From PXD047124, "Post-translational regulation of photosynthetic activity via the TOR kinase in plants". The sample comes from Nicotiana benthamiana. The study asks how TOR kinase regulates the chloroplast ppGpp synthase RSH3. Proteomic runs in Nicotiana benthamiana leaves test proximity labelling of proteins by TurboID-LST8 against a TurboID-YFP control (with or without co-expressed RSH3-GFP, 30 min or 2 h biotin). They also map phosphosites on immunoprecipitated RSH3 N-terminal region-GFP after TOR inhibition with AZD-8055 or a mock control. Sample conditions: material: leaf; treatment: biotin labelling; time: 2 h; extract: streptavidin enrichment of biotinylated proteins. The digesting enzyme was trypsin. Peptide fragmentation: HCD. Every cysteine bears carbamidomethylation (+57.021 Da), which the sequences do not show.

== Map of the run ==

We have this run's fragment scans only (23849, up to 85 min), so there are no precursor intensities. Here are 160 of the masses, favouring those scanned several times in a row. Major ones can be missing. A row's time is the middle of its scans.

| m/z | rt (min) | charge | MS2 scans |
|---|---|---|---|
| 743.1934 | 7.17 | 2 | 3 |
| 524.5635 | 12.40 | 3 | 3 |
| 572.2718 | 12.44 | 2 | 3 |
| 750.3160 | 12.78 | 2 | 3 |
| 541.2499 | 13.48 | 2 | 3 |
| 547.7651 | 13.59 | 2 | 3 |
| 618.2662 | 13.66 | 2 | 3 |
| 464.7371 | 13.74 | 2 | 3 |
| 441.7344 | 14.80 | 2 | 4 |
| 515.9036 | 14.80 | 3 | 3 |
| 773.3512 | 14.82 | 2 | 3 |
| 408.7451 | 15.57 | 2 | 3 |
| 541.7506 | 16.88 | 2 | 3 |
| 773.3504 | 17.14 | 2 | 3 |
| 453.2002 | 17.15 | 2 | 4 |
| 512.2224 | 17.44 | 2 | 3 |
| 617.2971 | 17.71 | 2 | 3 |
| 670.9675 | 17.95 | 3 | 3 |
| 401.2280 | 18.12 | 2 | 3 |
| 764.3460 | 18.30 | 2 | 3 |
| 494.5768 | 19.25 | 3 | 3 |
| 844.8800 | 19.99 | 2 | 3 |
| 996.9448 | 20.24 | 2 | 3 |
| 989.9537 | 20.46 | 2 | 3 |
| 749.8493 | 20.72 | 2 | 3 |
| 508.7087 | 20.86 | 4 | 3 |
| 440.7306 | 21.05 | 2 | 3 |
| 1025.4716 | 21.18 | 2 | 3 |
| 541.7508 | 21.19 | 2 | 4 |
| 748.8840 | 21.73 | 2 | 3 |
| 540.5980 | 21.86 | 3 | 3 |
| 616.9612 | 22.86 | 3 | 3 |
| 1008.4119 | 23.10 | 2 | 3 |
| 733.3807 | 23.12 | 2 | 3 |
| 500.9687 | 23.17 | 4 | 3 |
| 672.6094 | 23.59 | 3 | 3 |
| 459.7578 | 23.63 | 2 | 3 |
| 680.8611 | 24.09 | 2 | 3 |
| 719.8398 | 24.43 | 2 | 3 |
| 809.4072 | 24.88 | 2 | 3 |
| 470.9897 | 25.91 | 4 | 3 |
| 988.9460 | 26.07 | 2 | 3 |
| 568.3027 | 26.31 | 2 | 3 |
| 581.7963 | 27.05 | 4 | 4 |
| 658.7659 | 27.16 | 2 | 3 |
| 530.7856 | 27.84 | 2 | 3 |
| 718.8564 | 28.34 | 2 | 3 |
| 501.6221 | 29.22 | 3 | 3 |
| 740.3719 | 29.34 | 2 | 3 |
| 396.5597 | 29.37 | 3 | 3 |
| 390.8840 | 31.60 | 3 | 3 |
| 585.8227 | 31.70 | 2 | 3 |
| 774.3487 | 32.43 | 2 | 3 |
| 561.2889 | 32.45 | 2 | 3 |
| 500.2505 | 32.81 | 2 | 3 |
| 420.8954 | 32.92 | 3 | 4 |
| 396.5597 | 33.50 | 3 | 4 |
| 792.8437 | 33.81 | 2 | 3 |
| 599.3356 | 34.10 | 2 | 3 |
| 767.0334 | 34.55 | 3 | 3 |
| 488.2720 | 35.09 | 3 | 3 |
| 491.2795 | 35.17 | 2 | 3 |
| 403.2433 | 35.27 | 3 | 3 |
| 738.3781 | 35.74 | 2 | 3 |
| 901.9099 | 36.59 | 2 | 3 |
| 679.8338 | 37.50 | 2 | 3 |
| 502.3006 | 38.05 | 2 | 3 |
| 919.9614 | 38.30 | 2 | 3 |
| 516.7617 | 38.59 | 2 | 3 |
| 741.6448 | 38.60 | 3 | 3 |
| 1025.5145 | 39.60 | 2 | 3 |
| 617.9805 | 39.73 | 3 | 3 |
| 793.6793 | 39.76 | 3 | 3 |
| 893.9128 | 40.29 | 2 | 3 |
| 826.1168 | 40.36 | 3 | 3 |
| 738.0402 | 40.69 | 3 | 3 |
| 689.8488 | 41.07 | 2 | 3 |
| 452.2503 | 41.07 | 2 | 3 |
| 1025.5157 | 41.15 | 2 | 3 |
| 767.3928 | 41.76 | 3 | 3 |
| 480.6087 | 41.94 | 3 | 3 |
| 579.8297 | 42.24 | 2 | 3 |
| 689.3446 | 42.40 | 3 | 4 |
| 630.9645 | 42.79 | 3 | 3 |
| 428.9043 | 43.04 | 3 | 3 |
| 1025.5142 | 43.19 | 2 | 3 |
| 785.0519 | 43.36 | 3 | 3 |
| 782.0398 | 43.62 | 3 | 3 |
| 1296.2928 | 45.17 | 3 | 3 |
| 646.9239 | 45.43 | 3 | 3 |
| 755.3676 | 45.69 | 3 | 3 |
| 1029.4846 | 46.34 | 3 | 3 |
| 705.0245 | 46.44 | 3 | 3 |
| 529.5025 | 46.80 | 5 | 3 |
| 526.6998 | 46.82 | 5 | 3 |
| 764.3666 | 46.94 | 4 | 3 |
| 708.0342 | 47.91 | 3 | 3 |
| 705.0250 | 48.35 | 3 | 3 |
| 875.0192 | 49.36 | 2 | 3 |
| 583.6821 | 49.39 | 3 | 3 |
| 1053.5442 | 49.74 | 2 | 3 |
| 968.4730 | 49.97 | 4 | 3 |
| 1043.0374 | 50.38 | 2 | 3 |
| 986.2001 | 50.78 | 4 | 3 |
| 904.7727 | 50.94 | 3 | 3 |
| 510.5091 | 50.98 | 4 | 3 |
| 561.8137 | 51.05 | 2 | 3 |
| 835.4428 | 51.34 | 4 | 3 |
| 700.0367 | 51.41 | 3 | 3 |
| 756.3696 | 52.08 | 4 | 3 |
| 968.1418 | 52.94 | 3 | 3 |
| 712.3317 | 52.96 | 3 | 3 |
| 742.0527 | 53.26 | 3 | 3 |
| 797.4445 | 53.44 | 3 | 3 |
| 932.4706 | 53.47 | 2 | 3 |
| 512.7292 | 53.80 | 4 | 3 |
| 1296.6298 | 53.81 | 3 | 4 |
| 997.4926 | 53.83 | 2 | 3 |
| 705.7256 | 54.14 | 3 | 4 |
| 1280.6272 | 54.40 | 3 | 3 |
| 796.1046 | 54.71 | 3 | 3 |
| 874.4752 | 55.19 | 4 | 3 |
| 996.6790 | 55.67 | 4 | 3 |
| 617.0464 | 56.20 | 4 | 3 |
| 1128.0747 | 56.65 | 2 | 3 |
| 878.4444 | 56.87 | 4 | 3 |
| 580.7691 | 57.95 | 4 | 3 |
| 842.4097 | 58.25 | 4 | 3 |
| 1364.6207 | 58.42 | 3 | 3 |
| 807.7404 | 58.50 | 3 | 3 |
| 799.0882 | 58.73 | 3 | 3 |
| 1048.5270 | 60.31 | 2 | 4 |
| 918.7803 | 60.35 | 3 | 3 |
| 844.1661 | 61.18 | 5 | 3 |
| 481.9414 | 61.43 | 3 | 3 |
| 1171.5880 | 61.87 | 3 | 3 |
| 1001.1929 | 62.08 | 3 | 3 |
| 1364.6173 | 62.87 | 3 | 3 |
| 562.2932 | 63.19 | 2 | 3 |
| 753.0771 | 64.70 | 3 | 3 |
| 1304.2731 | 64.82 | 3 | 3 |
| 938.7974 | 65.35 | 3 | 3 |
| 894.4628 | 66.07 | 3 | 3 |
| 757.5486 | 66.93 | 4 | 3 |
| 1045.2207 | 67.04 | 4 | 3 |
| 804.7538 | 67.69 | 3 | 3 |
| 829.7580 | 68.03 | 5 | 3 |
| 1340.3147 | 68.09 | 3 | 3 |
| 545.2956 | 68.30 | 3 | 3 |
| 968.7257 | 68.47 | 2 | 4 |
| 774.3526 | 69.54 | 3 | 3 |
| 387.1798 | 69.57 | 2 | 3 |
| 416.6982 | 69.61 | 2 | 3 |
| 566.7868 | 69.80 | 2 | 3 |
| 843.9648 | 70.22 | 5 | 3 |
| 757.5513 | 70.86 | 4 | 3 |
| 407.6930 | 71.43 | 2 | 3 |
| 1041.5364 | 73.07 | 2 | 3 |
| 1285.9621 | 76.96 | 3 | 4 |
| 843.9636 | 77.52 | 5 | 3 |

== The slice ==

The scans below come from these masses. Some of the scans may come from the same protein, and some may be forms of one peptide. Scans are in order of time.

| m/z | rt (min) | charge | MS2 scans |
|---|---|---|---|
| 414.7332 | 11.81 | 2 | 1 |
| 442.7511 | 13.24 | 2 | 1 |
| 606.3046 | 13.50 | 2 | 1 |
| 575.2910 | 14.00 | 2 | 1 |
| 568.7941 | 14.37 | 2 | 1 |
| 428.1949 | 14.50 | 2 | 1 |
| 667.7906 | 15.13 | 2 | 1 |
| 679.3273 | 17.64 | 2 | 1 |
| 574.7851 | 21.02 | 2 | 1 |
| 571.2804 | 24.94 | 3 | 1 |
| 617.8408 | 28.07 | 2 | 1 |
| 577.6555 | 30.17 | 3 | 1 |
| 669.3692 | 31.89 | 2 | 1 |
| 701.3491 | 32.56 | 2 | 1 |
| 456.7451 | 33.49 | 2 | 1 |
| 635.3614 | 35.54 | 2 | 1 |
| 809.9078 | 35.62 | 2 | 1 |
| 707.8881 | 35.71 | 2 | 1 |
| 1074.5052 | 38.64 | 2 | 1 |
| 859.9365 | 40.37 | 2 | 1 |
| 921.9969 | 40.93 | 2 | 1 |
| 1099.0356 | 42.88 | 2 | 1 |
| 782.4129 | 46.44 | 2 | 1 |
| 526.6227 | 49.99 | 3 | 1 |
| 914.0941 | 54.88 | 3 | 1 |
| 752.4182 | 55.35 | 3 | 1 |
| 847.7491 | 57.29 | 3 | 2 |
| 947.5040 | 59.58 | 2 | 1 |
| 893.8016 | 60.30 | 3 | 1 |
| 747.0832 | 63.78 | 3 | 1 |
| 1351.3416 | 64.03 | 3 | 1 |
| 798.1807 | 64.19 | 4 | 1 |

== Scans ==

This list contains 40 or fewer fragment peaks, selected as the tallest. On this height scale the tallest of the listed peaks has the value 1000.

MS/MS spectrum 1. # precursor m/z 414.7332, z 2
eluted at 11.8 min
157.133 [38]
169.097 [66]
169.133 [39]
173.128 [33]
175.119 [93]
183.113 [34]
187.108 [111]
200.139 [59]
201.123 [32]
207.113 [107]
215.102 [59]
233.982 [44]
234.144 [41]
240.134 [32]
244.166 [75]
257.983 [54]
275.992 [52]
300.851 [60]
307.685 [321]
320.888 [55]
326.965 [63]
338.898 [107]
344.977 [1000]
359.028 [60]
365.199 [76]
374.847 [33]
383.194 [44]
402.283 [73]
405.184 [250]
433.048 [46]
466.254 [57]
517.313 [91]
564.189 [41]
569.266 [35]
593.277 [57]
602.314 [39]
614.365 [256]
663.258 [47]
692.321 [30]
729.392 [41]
Proposed sequence: VDPDKVR
Assignment confidence: very high, 99%
Fragment ions:
175.119,y1
187.108,a2
215.102,b2
307.685,y5²⁺
365.199,y6²⁺
402.283,y3
517.313,y4
614.365,y5
729.392,y6

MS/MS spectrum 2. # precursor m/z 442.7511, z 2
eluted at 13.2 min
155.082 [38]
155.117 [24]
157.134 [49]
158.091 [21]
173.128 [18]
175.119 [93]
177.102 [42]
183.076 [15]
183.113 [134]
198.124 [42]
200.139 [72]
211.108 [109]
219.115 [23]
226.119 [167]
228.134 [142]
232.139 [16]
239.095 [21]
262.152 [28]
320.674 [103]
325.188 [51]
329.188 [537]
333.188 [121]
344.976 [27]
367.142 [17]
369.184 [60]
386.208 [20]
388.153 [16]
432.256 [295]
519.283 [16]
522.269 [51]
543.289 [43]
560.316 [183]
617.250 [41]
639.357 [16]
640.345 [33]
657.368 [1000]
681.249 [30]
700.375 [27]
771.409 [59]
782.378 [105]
Proposed sequence: INPQVASR
Assignment confidence: very high, 99%
Fragment ions:
158.091,y1-NH3
175.119,y1
198.124,int. PQ-CO
200.139,a2
211.108,b2-NH3
226.119,int. PQ
228.134,b2
262.152,y2
320.674,y6-NH3²⁺
325.188,b3
329.188,y6²⁺
333.188,y3
386.208,y7²⁺
432.256,y4
543.289,y5-NH3
560.316,y5
639.357,y6-H2O
640.345,y6-NH3
657.368,y6
771.409,y7

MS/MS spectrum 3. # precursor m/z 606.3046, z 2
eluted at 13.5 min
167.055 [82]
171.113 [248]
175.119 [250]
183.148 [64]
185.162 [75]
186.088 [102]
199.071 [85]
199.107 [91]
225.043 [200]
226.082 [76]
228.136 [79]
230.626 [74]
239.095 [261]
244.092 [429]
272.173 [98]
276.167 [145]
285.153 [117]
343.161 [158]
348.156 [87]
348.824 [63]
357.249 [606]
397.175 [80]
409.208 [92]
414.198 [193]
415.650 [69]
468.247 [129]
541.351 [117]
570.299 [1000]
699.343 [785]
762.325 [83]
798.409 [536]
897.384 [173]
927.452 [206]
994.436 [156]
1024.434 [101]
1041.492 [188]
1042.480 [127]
Proposed sequence: VANEVEPSNPR
Assignment confidence: very high, 99%
Fragment ions:
171.113,b2
175.119,y1
186.088,int. AN
226.082,int. NE-H2O
244.092,int. NE
272.173,y2
285.153,b3
343.161,int. NEV
397.175,b4-NH3
414.198,b4
570.299,y5
699.343,y6
798.409,y7
927.452,y8
1041.492,y9

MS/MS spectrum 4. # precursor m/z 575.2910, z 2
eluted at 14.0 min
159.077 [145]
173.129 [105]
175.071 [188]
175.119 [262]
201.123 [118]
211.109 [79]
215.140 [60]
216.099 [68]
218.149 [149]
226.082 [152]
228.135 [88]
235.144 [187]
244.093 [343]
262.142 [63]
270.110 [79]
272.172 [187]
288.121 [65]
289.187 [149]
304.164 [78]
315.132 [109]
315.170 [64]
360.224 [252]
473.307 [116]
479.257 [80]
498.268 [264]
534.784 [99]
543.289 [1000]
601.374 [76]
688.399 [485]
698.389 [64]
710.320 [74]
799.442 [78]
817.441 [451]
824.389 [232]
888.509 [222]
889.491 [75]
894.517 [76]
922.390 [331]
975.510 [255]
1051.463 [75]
Proposed sequence: SSSAESQIAAAK
Assignment confidence: very high, 99%
Fragment ions:
159.077,int. SA
175.071,b2
201.123,y2-NH3
216.099,int. SQ
218.149,y2
244.093,b3-H2O
270.110,int. SAE-H2O
288.121,int. SAE
289.187,y3
315.132,b4-H2O
360.224,y4
473.307,y5
479.257,y10-H2O²⁺
688.399,y7
817.441,y8
975.510,y10

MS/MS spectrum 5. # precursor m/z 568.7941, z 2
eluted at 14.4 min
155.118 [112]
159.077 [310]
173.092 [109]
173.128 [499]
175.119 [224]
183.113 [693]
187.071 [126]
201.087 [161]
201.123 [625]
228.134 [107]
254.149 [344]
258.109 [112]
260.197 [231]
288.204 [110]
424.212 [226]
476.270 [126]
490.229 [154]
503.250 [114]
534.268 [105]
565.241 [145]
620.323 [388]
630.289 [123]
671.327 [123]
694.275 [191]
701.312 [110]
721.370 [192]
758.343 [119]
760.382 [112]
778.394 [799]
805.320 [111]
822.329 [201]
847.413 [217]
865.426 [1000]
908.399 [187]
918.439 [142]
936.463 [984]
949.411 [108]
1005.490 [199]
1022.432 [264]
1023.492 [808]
Proposed sequence: LSASGTGSSEIK
Assignment confidence: very high, 99%
Fragment ions:
159.077,int. SA
173.128,a2
183.113,b2-H2O
201.123,b2
254.149,b3-H2O
260.197,y2
424.212,y9-H2O²⁺
476.270,y4
503.250,y11-H2O²⁺
620.323,y6
721.370,y7
760.382,y8-H2O
778.394,y8
847.413,y9-H2O
865.426,y9
936.463,y10
1005.490,y11-H2O
1023.492,y11

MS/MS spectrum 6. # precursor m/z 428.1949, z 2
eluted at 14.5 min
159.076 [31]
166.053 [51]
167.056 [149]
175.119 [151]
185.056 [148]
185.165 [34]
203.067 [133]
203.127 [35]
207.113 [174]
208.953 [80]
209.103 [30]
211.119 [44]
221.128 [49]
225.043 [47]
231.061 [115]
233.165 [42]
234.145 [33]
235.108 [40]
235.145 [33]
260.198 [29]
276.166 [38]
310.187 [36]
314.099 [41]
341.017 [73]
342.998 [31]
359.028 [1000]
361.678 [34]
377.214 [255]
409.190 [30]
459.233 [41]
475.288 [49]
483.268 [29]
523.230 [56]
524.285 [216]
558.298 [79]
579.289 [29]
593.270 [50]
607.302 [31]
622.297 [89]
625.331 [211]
Proposed sequence: DDTFTTR
Assignment confidence: very high, 99%
Fragment ions:
175.119,y1
203.067,a2
231.061,b2
276.166,y2
314.099,b3-H2O
361.678,y6-H2O²⁺
377.214,y3
524.285,y4
625.331,y5

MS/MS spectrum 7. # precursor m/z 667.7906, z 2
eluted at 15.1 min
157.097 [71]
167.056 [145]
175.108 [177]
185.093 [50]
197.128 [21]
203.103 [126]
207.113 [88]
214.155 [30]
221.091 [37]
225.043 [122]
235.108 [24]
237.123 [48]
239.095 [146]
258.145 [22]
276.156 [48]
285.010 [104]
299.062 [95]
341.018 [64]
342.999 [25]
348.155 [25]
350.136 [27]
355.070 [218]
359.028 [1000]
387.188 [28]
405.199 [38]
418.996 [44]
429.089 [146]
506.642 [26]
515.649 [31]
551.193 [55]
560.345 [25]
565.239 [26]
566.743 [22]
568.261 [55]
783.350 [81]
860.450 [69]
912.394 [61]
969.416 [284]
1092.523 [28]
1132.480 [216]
Proposed sequence: TTYGENTYEEK
Assignment confidence: very high, 99%
Fragment ions:
175.108,a2
185.093,b2-H2O
203.103,b2
258.145,y2-H2O
276.156,y2
348.155,b3-H2O
350.136,int. YGE
387.188,y3-H2O
405.199,y3
566.743,y9²⁺
568.261,y4
783.350,y6
912.394,y7
969.416,y8
1132.480,y9

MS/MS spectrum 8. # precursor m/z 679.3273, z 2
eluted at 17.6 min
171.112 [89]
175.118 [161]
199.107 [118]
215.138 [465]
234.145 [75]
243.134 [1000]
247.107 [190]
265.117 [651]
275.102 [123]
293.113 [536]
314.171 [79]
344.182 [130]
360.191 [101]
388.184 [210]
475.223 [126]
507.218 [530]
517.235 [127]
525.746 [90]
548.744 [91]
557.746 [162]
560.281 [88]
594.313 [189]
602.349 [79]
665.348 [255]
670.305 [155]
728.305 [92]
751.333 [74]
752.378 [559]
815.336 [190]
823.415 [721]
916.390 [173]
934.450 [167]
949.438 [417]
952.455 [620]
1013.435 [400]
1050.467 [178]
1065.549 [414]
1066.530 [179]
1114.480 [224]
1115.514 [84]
Proposed sequence: EYLEASASTTASK
Assignment confidence: very high, 99%
Fragment ions:
234.145,y2
265.117,a2
275.102,b2-H2O
293.113,b2
314.171,int. LEA
388.184,b3-H2O
517.235,b4-H2O
594.313,y6
665.348,y7
752.378,y8
823.415,y9
934.450,y10-H2O
952.455,y10
1065.549,y11
Further peaks fit a co-eluting peptide: IETPTSM[+15.9949]EYNR, 2+, precursor 678.81. Ions: y1 175.118, b2 243.134, b3 344.182, y5 728.305, y6 815.336, y8 1013.435, y9 1114.480

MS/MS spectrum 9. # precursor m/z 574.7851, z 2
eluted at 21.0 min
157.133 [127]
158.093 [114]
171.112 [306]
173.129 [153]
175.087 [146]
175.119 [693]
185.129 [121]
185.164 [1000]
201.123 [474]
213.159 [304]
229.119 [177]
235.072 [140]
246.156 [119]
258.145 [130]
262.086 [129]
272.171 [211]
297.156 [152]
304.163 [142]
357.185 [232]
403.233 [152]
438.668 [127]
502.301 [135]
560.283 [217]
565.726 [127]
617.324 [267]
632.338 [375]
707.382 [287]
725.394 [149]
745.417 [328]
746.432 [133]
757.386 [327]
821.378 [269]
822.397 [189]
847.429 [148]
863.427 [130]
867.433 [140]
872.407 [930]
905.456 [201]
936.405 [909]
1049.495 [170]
Proposed sequence: VLDGM[+15.9949]DVVER
Assignment confidence: very high, 99%
Fragment ions:
158.093,y1-NH3
175.119,y1
185.164,a2
213.159,b2
304.163,y2
403.233,y3
502.301,y4
617.324,y5
757.386,y7-CH4SO
821.378,y7
872.407,y8-CH4SO
936.405,y8
1049.495,y9

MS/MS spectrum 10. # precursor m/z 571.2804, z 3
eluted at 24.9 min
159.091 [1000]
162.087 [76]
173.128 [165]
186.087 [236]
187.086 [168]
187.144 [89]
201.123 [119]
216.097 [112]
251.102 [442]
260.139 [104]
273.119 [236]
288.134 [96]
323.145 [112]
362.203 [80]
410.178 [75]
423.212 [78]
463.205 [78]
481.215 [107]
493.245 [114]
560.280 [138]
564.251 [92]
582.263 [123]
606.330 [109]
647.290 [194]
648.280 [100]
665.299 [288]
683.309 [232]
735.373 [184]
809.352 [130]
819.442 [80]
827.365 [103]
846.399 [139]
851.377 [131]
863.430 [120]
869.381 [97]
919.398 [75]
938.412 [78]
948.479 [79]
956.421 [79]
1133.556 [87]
Proposed sequence: VTTNYNAESHTFSLK
Assignment confidence: high, 90%
Fragment ions:
173.128,a2
201.123,b2
683.309,b12²⁺
819.442,y7
948.479,y8
1133.556,y10
Further peaks fit a co-eluting peptide: DYQELMNTK, 2+, precursor 571.26. Ions: y3 362.203, y4 493.245, y5 606.330, y6 735.373, y7 863.430

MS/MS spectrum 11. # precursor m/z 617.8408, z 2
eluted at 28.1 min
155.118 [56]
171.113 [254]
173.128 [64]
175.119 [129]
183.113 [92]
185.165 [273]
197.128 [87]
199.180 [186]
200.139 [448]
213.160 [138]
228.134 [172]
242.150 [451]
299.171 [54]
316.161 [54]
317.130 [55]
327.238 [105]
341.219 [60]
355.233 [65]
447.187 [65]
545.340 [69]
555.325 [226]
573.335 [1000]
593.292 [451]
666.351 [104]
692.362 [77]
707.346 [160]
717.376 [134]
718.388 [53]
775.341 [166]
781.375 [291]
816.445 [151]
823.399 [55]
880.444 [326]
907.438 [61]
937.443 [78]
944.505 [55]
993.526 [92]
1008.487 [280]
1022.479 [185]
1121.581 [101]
Proposed sequence: LGALVDTM[+15.9949]SALK
Assignment confidence: very high, 99%
Fragment ions:
171.113,b2
242.150,b3
327.238,a4
341.219,int. GALV
355.233,b4
666.351,y6
717.376,y7-CH4SO
781.375,y7
816.445,y8-CH4SO
880.444,y8
993.526,y9
1121.581,y11
Further peaks fit a co-eluting peptide: NIANMVPAYDK, 2+, precursor 618.31. Ions: b2 228.134, b3 299.171, y5 593.292, y6 692.362, y7 823.399, y8 937.443, y9 1008.487

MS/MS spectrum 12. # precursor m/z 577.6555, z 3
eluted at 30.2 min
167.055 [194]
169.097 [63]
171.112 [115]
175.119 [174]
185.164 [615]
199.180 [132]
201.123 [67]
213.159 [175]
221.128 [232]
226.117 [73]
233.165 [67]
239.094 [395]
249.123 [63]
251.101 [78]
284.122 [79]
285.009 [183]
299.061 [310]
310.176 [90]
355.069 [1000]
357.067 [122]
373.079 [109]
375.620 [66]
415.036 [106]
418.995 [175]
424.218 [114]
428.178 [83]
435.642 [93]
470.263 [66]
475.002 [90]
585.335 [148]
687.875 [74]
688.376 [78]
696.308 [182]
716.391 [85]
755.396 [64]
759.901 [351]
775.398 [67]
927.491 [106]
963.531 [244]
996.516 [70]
Proposed sequence: unknown

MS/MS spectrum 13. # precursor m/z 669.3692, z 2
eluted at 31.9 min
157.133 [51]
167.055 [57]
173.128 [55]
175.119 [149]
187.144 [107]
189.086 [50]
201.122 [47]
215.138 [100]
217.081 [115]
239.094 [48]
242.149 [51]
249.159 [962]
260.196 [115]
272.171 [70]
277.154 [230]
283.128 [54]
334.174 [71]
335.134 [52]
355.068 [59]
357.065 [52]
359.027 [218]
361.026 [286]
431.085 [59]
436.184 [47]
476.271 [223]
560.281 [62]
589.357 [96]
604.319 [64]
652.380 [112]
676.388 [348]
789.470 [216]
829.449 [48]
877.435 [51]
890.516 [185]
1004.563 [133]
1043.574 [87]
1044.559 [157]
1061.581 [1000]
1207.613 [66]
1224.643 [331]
Proposed sequence: IYGNTLSISEIK
Assignment confidence: very high, 99%
Fragment ions:
173.128,int. LS-CO
187.144,int. TL-CO
189.086,int. SE-CO
201.122,int. LS
215.138,int. TL
217.081,int. SE
249.159,a2
260.196,y2
277.154,b2
334.174,b3
335.134,int. YGN
436.184,int. YGNT
476.271,y4
589.357,y5
676.388,y6
789.470,y7
890.516,y8
1004.563,y9
1043.574,y10-H2O
1044.559,y10-NH3
1061.581,y10
1207.613,y11-NH3
1224.643,y11

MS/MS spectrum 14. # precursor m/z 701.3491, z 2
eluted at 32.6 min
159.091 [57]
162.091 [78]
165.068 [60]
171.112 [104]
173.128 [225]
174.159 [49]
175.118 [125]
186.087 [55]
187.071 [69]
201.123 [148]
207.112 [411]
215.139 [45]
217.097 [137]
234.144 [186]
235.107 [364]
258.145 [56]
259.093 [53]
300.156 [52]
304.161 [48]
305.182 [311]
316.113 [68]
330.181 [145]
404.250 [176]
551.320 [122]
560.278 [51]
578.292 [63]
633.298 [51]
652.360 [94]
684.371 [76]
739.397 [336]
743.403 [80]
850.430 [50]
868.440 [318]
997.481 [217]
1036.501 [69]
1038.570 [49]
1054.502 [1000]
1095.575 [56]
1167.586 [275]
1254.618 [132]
Proposed sequence: FSLGEESTFVASK
Assignment confidence: very high, 99%
Fragment ions:
171.112,int. LG
173.128,int. SL-CO
187.071,int. GE
201.123,int. SL
207.112,a2
217.097,b2-H2O
234.144,y2
235.107,b2
258.145,int. SLG
259.093,int. EE
300.156,int. LGE
305.182,y3
316.113,int. GEE
330.181,b3-H2O
404.250,y4
551.320,y5
652.360,y6
739.397,y7
850.430,y8-H2O
868.440,y8
997.481,y9
1036.501,y10-H2O
1054.502,y10
1167.586,y11
1254.618,y12

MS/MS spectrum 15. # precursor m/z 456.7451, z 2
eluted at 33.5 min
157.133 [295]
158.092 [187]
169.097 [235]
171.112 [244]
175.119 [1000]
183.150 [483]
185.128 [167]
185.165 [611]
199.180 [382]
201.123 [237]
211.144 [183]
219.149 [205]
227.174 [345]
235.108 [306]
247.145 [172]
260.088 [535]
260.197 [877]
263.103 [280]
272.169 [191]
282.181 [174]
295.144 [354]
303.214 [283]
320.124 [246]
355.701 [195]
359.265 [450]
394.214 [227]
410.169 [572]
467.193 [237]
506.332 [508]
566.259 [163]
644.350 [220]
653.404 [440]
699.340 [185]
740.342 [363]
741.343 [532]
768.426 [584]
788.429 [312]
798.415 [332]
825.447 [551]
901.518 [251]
Proposed sequence: SGDFFVLK
Assignment confidence: very high, 99%
Fragment ions:
260.088,b3
260.197,y2
320.124,int. GDF
359.265,y3
394.214,int. FFV
410.169,int. DFF
467.193,int. GDFF
506.332,y4
653.404,y5
768.426,y6
825.447,y7

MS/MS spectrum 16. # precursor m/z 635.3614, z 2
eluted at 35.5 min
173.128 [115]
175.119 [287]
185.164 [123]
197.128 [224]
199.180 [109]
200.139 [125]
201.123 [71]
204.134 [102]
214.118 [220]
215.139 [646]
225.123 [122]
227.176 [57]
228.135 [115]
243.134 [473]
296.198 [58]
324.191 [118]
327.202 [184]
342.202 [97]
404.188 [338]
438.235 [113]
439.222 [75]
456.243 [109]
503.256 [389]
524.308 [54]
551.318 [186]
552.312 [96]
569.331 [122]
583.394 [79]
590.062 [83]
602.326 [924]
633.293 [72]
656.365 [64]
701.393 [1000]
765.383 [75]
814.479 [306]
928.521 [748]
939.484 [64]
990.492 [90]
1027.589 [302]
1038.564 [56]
Proposed sequence: ELVNLVVVGGDR
Assignment confidence: very high, 99%
Fragment ions:
175.119,y1
200.139,int. NL-CO
214.118,int. VN
215.139,a2
225.123,b2-H2O
228.135,int. NL
243.134,b2
324.191,b3-H2O
327.202,int. LVN
342.202,b3
404.188,y4
438.235,b4-H2O
439.222,b4-NH3
456.243,b4
503.256,y5
551.318,b5-H2O
569.331,b5
602.326,y6
701.393,y7
814.479,y8
928.521,y9
1027.589,y10

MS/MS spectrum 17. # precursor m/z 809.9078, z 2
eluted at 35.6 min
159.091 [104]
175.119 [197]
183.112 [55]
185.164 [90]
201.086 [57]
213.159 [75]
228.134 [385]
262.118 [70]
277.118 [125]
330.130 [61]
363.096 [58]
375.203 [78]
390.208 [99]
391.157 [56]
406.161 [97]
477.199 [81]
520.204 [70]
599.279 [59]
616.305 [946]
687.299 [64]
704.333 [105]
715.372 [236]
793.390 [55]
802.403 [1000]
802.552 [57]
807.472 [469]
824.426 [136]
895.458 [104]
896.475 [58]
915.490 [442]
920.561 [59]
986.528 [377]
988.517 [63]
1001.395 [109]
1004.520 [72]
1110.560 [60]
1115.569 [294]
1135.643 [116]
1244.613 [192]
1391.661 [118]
Proposed sequence: LNFEEAISVPESQR
Assignment confidence: very high, 99%
Fragment ions:
175.119,y1
201.086,int. EA
228.134,b2
262.118,int. NF
277.118,int. FE
330.130,int. EEA
375.203,b3
390.208,y3
406.161,int. FEE
477.199,int. FEEA
520.204,int. NFEE
599.279,y5-NH3
616.305,y5
687.299,b6-NH3
715.372,y6
802.403,y7
915.490,y8
986.528,y9
1115.569,y10
1244.613,y11

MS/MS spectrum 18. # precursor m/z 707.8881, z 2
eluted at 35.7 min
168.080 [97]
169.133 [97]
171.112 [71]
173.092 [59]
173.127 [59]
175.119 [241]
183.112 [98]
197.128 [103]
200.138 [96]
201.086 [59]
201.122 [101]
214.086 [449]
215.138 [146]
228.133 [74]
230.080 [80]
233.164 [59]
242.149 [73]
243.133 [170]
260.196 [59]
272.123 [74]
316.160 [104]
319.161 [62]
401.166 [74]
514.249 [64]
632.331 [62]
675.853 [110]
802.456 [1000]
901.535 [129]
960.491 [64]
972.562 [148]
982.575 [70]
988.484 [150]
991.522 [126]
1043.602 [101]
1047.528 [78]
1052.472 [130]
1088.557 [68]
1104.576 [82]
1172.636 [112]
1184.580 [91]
Proposed sequence: IEEAAVPLGFNVR
Assignment confidence: very high, 99%
Fragment ions:
169.133,int. VP-CO
171.112,int. AV
173.092,int. EA-CO
175.119,y1
197.128,int. VP
201.086,int. EA
215.138,a2
242.149,int. AAV
243.133,b2
272.123,int. EAA
401.166,int. EEAA
514.249,b5
802.456,y7
901.535,y8
972.562,y9
1043.602,y10
1172.636,y11

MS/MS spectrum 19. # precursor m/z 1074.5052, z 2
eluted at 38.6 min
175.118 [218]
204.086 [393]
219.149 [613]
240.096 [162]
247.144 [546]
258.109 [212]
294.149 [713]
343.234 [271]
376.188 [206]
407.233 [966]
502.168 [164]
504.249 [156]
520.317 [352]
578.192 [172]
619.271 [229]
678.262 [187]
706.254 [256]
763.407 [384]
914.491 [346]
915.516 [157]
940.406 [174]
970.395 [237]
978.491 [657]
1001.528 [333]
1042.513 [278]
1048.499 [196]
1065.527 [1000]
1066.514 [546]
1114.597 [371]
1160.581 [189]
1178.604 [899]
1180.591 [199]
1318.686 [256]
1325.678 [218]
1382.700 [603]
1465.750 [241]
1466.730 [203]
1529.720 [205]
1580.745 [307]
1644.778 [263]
Proposed sequence: VFEQDM[+15.9949]GFLSSQNEILM[+15.9949]K
Assignment confidence: very high, 99%
Fragment ions:
219.149,a2
240.096,int. EQ-H2O
247.144,b2
258.109,int. EQ
294.149,y2
343.234,y3-CH4SO
376.188,b3
407.233,y3
504.249,b4
520.317,y4
619.271,b5
763.407,y6
914.491,y8-CH4SO
970.395,b8
978.491,y8
1001.528,y9-CH4SO
1048.499,y9-NH3
1065.527,y9
1178.604,y10
1325.678,y11
1382.700,y12
1529.720,y13
1644.778,y14

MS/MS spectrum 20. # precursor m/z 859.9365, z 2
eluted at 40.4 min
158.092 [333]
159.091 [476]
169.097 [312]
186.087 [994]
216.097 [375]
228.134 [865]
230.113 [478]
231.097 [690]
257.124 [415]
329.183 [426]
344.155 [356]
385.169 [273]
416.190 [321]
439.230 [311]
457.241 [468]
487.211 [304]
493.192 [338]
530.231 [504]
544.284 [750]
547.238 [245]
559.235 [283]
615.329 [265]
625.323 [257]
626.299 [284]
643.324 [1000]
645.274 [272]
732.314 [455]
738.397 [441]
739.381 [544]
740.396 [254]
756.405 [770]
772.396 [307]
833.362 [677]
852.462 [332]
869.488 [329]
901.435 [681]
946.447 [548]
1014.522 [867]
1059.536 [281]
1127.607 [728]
Proposed sequence: TEFDVIIEEVPSNAR
Assignment confidence: very high, 99%
Fragment ions:
158.092,y1-NH3
231.097,b2
493.192,b4
544.284,y5
772.396,y7
901.435,y8
1014.522,y9
1127.607,y10

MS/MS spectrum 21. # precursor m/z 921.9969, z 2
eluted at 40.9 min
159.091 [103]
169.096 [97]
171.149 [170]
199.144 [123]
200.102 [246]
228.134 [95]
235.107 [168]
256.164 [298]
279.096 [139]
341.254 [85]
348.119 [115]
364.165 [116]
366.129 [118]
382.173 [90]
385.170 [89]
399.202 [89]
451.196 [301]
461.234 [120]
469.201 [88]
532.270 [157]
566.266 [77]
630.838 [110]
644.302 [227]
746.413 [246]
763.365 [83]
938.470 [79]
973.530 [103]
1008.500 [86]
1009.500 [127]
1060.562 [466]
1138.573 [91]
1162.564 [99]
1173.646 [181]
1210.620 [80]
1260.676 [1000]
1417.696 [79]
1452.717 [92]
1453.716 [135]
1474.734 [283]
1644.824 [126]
Proposed sequence: VVGLGDEISNLTLADAQK
Assignment confidence: very high, 99%
Fragment ions:
171.149,a2
199.144,b2
228.134,int. GLG
256.164,b3
461.234,y4
532.270,y5
973.530,y9
1060.562,y10
1173.646,y11
1417.696,y13
1474.734,y14
1644.824,y16

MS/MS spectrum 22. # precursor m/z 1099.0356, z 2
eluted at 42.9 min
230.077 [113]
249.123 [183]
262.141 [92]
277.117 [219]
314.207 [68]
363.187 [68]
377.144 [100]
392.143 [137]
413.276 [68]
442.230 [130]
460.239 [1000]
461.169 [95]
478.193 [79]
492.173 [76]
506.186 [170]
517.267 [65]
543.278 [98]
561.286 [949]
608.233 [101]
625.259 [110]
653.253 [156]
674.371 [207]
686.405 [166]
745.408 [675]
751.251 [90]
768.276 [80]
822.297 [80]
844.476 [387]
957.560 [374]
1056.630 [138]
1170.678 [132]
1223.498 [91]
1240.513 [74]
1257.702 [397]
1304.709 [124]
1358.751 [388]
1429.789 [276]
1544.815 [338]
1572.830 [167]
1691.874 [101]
Proposed sequence: FEDNFDATSNVIVAITPTDK
Assignment confidence: very high, 99%
Fragment ions:
230.077,int. DN
249.123,a2
262.141,y2
277.117,b2
363.187,y3
377.144,int. DNF
392.143,b3
442.230,y4-H2O
460.239,y4
478.193,a4
492.173,int. DNFD
506.186,b4
543.278,y5-H2O
561.286,y5
625.259,a5
653.253,b5
674.371,y6
745.408,y7
751.251,b6-NH3
768.276,b6
822.297,b7-NH3
844.476,y8
957.560,y9
1056.630,y10
1170.678,y11
1240.513,b11
1257.702,y12
1358.751,y13
1429.789,y14
1544.815,y15
1691.874,y16

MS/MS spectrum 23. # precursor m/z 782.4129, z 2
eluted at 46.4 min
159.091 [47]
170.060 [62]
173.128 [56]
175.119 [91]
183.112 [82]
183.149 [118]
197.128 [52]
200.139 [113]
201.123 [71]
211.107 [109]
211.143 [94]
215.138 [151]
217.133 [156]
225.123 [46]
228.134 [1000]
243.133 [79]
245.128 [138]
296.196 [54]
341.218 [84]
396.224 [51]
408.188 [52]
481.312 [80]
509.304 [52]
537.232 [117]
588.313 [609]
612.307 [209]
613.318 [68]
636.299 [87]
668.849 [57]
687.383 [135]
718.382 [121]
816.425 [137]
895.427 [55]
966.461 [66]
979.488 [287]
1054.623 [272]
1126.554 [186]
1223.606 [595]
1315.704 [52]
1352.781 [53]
Proposed sequence: LNLPFYEVPTGWK
Assignment confidence: very high, 99%
Fragment ions:
159.091,imm(W)
183.149,int. LP-CO
197.128,int. VP
200.139,a2
211.107,b2-NH3
211.143,int. LP
217.133,int. PF-CO
228.134,b2
245.128,int. PF
341.218,b3
537.232,int. PFYE
588.313,y5
612.307,y10²⁺
636.299,int. PFYEV
668.849,y11²⁺
687.383,y6
816.425,y7
979.488,y8
1126.554,y9
1223.606,y10

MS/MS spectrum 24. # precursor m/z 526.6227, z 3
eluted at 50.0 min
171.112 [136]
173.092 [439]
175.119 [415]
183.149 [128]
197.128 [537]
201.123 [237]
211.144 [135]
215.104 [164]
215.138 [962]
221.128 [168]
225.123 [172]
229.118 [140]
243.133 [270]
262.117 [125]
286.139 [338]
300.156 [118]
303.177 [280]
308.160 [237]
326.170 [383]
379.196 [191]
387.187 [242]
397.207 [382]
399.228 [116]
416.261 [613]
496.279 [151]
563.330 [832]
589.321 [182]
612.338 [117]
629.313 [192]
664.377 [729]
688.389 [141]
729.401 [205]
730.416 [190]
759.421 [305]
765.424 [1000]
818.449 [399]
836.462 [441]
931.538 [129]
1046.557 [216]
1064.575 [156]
Proposed sequence: EITAVDLATTFLQR
Assignment confidence: very high, 99%
Fragment ions:
171.112,int. AV
173.092,int. TA
175.119,y1
201.123,int. DL-CO
215.104,int. VD
215.138,a2
225.123,b2-H2O
229.118,int. DL
243.133,b2
286.139,int. AVD
300.156,int. DLA
303.177,y2
326.170,b3-H2O
387.187,int. TAVD
397.207,b4-H2O
416.261,y3
496.279,b5-H2O
563.330,y4
629.313,b6
664.377,y5
765.424,y6
818.449,y7-H2O
836.462,y7
931.538,y8-H2O
1046.557,y9-H2O
1064.575,y9

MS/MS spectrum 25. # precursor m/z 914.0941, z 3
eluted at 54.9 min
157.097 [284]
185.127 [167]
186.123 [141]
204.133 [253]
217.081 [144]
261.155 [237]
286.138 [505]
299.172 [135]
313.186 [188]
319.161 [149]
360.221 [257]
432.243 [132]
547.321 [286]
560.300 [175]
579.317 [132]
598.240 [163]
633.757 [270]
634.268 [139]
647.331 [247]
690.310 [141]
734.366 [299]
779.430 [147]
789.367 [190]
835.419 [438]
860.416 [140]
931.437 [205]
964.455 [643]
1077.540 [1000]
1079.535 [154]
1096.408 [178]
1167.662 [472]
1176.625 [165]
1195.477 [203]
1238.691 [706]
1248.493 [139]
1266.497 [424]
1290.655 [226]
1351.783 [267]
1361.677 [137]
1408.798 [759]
Proposed sequence: TDSEGGFESDAVAIANVLETSSAEVGGK
Assignment confidence: very high, 99%
Fragment ions:
157.097,int. VG
185.127,int. AI
186.123,y2-H2O
204.133,y2
217.081,b2
261.155,y3
286.138,int. DAV
299.172,int. IAN
360.221,y4
560.300,y6
647.331,y7
734.366,y8
835.419,y9
964.455,y10
1077.540,y11
1096.408,b11
1176.625,y12
1195.477,b12
1248.493,b13-H2O
1266.497,b13
1290.655,y13
1361.677,y14

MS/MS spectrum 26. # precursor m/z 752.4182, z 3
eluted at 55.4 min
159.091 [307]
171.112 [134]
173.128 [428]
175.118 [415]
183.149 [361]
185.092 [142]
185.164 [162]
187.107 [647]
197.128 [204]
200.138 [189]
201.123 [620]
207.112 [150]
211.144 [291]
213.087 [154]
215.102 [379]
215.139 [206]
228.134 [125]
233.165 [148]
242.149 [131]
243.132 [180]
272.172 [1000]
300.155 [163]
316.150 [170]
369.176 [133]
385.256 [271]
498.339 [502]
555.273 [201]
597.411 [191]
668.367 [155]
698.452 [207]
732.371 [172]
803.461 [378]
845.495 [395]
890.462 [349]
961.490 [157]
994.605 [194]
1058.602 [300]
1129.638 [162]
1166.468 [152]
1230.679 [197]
Proposed sequence: DVTPLSLGLETAGGVM[+15.9949]TVLIPR
Assignment confidence: very high, 99%
Fragment ions:
171.112,int. LG
173.128,int. VT-CO
175.118,y1
183.149,int. PL-CO
187.107,a2
201.123,int. VT
211.144,int. PL
215.102,b2
215.139,int. LE-CO
243.132,int. LE
272.172,y2
300.155,int. GLE
316.150,b3
385.256,y3
498.339,y4
597.411,y5
698.452,y6
845.495,y7
994.605,y10-CH4SO
1058.602,y10
1129.638,y11
1230.679,y12

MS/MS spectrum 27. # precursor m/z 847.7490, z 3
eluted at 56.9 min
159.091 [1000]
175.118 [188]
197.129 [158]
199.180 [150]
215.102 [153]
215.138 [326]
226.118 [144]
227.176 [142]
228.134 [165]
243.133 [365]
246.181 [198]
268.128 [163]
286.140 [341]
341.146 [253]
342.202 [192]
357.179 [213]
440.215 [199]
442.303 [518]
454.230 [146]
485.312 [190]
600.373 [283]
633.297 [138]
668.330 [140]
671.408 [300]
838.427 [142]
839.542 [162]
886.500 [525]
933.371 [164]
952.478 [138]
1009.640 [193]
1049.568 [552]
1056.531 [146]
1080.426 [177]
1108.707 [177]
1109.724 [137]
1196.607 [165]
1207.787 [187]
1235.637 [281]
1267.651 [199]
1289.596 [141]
Proposed sequence: DANNADFANFLLWYSQAGTPVVK
Assignment confidence: high, 90%
Fragment ions:
159.091,imm(W)
197.129,int. PV
199.180,int. LL-CO
227.176,int. LL
246.181,y2
442.303,y4
600.373,y6
671.408,y7
886.500,y9
933.371,b9
1049.568,y10
1080.426,b10
1235.637,y11

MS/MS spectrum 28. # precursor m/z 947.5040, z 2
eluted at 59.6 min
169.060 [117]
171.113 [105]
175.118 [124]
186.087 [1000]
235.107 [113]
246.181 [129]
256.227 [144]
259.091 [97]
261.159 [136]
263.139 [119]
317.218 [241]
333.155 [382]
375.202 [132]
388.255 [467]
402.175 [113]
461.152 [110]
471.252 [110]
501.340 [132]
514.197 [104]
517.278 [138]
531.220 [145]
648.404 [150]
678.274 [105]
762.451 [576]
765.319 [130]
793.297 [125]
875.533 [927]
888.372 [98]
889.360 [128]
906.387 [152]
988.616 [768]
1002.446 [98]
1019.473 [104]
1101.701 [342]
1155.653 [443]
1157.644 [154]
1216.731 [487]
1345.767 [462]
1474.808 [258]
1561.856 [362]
Proposed sequence: ANFSEEDLIINFIAAVK
Assignment confidence: very high, 99%
Fragment ions:
169.060,b2-NH3
171.113,int. AV
186.087,b2
235.107,int. FS
246.181,y2
259.091,int. EE
261.159,int. FI
317.218,y3
333.155,b3
375.202,int. INF
388.255,y4
402.175,b4-H2O
461.152,int. SEED
501.340,y5
531.220,b5-H2O
648.404,y6
678.274,b6
762.451,y7
793.297,b7
875.533,y8
888.372,b8-H2O
889.360,b8-NH3
906.387,b8
988.616,y9
1002.446,b9-NH3
1019.473,b9
1101.701,y10
1216.731,y11
1345.767,y12
1474.808,y13
1561.856,y14

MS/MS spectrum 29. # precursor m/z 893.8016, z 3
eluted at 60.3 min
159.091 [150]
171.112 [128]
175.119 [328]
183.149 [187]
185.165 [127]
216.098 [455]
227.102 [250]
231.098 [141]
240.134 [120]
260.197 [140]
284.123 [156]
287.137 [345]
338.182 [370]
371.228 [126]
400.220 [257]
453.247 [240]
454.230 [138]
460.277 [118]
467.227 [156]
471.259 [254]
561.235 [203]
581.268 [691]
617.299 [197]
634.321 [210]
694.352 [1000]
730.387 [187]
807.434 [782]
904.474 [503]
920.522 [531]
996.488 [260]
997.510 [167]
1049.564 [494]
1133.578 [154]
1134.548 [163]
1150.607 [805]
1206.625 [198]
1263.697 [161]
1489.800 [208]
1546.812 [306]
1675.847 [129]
Proposed sequence: NTALAYLGSLEGPEITELLLNEYR
Assignment confidence: very high, 99%
Fragment ions:
171.112,int. LG
175.119,y1
216.098,b2
227.102,int. PE
231.098,int. TE
284.123,int. EGP
287.137,b3
338.182,y2
371.228,int. LGSL
400.220,b4
453.247,b5-H2O
454.230,b5-NH3
467.227,y3
471.259,b5
581.268,y4
617.299,b6-NH3
634.321,b6
694.352,y5
730.387,b7-NH3
807.434,y6
920.522,y7
1049.564,y8
1133.578,b11
1150.607,y9
1263.697,y10
1489.800,y12
1546.812,y13
1675.847,y14

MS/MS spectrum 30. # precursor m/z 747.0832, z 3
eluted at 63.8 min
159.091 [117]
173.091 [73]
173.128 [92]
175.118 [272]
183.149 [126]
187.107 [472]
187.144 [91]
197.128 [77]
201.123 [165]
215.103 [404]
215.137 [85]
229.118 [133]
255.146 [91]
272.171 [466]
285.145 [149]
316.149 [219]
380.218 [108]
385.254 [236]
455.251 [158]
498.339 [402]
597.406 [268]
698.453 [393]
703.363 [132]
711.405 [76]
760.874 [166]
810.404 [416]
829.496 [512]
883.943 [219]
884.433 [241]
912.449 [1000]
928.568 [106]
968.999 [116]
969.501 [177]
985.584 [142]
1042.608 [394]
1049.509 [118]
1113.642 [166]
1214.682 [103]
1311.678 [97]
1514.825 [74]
Compared with scan 26, the neutral mass is about 16.01 Da lighter. Recurring here: scan 26's b2, b3, y1, y2, y3, y4, y5 and y6. Moved by the same mass: that scan's y7 to 829.496, y10 to 1042.608, y11 to 1113.642, y12 to 1214.682.
Proposed sequence: DVTPLSLGLETAGGVMTVLIPR
Assignment confidence: very high, 99%
Fragment ions:
173.091,int. TA
173.128,int. VT-CO
175.118,y1
187.107,a2
201.123,int. VT
215.103,b2
255.146,y2-NH3
272.171,y2
316.149,b3
385.254,y3
498.339,y4
597.406,y5
698.453,y6
829.496,y7
928.568,y8
985.584,y9
1042.608,y10
1113.642,y11
1214.682,y12
1311.678,b14

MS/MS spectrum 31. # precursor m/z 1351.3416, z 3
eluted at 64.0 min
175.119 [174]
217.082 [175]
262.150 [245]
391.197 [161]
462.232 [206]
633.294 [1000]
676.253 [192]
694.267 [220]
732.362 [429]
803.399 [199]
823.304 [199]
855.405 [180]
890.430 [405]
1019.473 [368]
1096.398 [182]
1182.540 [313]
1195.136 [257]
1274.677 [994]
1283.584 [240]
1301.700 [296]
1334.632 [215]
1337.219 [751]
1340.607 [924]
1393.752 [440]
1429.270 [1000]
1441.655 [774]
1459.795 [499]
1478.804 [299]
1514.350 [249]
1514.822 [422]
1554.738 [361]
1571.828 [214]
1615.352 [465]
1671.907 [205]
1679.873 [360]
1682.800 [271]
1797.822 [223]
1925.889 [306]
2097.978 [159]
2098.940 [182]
Proposed sequence: TDSEGGFESDAVAIANVLETSSAEVIGKPYYYLSVLTR
Assignment confidence: high, 90%
Fragment ions:
175.119,y1
217.082,b2
676.253,b7-H2O
694.267,b7
823.304,b8
1096.398,b11
1195.136,y21²⁺
1274.677,y10
1301.700,y23²⁺
1337.219,y24²⁺
1393.752,y25²⁺
1429.270,y26²⁺
1459.795,y12
1478.804,y27²⁺
1571.828,y29²⁺
1615.352,y30²⁺
1679.873,y31²⁺
1682.800,b32²⁺

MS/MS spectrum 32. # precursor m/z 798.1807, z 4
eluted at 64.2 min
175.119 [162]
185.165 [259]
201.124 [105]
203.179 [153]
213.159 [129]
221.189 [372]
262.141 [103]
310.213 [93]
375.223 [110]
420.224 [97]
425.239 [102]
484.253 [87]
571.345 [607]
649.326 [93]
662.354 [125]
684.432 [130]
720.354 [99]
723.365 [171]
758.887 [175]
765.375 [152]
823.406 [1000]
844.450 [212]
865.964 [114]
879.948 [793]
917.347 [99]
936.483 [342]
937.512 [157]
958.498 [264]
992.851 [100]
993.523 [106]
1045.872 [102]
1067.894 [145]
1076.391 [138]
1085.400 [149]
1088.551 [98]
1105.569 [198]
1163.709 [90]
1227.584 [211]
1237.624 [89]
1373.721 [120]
Proposed sequence: LVPPLTITEQELDHAAEILFNCLPVLDK selected as M+1
Assignment confidence: high, 90%
Fragment ions:
185.165,a2
213.159,b2
262.141,y2
310.213,b3
375.223,y3
425.239,int. PVLD
571.345,y5
684.432,y6
844.450,y7
958.498,y8
992.851,y26³⁺
1088.551,y9-NH3
1105.569,y9

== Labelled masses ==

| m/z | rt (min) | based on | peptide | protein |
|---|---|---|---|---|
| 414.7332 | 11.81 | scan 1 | VDPDKVR | Phosphoinositide phospholipase C (A5A2F9) |
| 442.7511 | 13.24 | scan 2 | INPQVASR | Puromycin-sensitive aminopeptidase (A0A1S3Z262) |
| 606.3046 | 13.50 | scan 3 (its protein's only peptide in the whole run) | VANEVEPSNPR | 1,3-beta-glucan synthase (A0A1U7Y4J0) (rests on one peptide) |
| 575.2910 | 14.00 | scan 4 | SSSAESQIAAAK | Uncharacterized protein LOC104241584 (A0A1U7Y7N9) |
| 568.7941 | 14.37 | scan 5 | LSASGTGSSEIK | AP-4 complex subunit epsilon (A0A1U7X3G4) |
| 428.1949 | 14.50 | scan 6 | DDTFTTR | Puromycin-sensitive aminopeptidase (A0A1S3Z262) |
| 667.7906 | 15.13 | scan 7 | TTYGENTYEEK | Stress protein DDR48-like (A0A1U7V0I2) |
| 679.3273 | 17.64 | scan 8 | EYLEASASTTASK | Phosphoinositide phospholipase C (A5A2F9) |
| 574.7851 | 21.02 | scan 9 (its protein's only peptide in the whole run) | VLDGM[+15.9949]DVVER | Peptidyl-prolyl cis-trans isomerase CYP26-2, chloroplastic (A0A1U7XW54) (rests on one peptide) |
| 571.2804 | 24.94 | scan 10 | VTTNYNAESHTFSLK | Puromycin-sensitive aminopeptidase (A0A1S3Z262) |
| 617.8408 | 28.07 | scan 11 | LGALVDTM[+15.9949]SALK | ACT domain-containing protein ACR (A0A1U7VCY6) |
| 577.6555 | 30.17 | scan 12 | unknown | - |
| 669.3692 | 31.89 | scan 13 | IYGNTLSISEIK | phosphoglucomutase (alpha-D-glucose-1,6-bisphosphate-dependent) (A0A1U7X081) |
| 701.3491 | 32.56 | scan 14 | FSLGEESTFVASK | Puromycin-sensitive aminopeptidase (A0A1S3Z262) |
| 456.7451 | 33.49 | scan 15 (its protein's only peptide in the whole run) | SGDFFVLK | leucine--tRNA ligase (A0A1U7XT25) (rests on one peptide) |
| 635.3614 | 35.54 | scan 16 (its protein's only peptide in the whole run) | ELVNLVVVGGDR | Sucrose synthase (A0A1U7XSQ6) (rests on one peptide) |
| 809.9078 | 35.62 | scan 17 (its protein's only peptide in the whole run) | LNFEEAISVPESQR | protein-serine/threonine phosphatase (Q6Q0C2) (rests on one peptide) |
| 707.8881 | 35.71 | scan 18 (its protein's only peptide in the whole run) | IEEAAVPLGFNVR | non-specific serine/threonine protein kinase (A0A1U7XA51) (rests on one peptide) |
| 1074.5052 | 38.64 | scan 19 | VFEQDM[+15.9949]GFLSSQNEILM[+15.9949]K | Protein TIC 55, chloroplastic (A0A1U7VWH9) |
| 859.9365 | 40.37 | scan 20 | TEFDVIIEEVPSNAR | Large ribosomal subunit protein bL12c (A0A1U7UUQ7) |
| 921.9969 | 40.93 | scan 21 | VVGLGDEISNLTLADAQK | Large ribosomal subunit protein bL12c (A0A1U7UUQ7) |
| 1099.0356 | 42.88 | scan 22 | FEDNFDATSNVIVAITPTDK | PSBP2 (or a close relative) |
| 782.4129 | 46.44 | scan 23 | LNLPFYEVPTGWK | phosphoglucomutase (alpha-D-glucose-1,6-bisphosphate-dependent) (A0A1U7X081) |
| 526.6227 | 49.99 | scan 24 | EITAVDLATTFLQR | Glutamyl-tRNA(Gln) amidotransferase subunit A, chloroplastic/mitochondrial (A0A1U7YQ78) |
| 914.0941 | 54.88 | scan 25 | TDSEGGFESDAVAIANVLETSSAEVGGK | PSBP2 |
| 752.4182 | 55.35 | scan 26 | DVTPLSLGLETAGGVM[+15.9949]TVLIPR | HSP70 |
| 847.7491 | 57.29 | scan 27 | DANNADFANFLLWYSQAGTPVVK | Puromycin-sensitive aminopeptidase (A0A1S3Z262) |
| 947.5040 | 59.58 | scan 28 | ANFSEEDLIINFIAAVK | Ribosomal protein (A0A1U7X7B8) |
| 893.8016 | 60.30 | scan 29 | NTALAYLGSLEGPEITELLLNEYR | a variant or close relative of Puromycin-sensitive aminopeptidase (A0A1S3Z262) |
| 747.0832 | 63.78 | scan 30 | DVTPLSLGLETAGGVMTVLIPR | HSP70 |
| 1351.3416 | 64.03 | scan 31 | TDSEGGFESDAVAIANVLETSSAEVIGKPYYYLSVLTR | a variant or close relative of PSBP2 |
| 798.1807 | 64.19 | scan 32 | LVPPLTITEQELDHAAEILFNCLPVLDK selected as M+1 | acetylornithine transaminase (A0A1U7Y8P3) |

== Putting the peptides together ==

- Scans 1 and 8: 2 peptides of Phosphoinositide phospholipase C (LOC107804925, A5A2F9, Nicotiana tabacum). These scans cover residues 256-268 and 344-350 of its 588 residues.
- Scans 2, 6, 10, 14, 27 and 29: 6 peptides of Puromycin-sensitive aminopeptidase (LOC107782212, A0A1S3Z262, Nicotiana tabacum) or of its close relatives.
- Scans 13 and 23: 2 peptides of phosphoglucomutase (alpha-D-glucose-1,6-bisphosphate-dependent) (LOC104232687, A0A1U7X081, Nicotiana sylvestris). These scans cover residues 218-229 and 412-424 of its 634 residues.
- Scans 20 and 21: 2 peptides of Large ribosomal subunit protein bL12c (LOC104212261, A0A1U7UUQ7, Nicotiana sylvestris). These scans cover residues 62-79 and 117-131 of its 186 residues.
- Scans 22, 25 and 31: 3 peptides of Oxygen-evolving enhancer protein 2-2, chloroplastic (PSBP2, P18212, Nicotiana tabacum) or of its close relatives.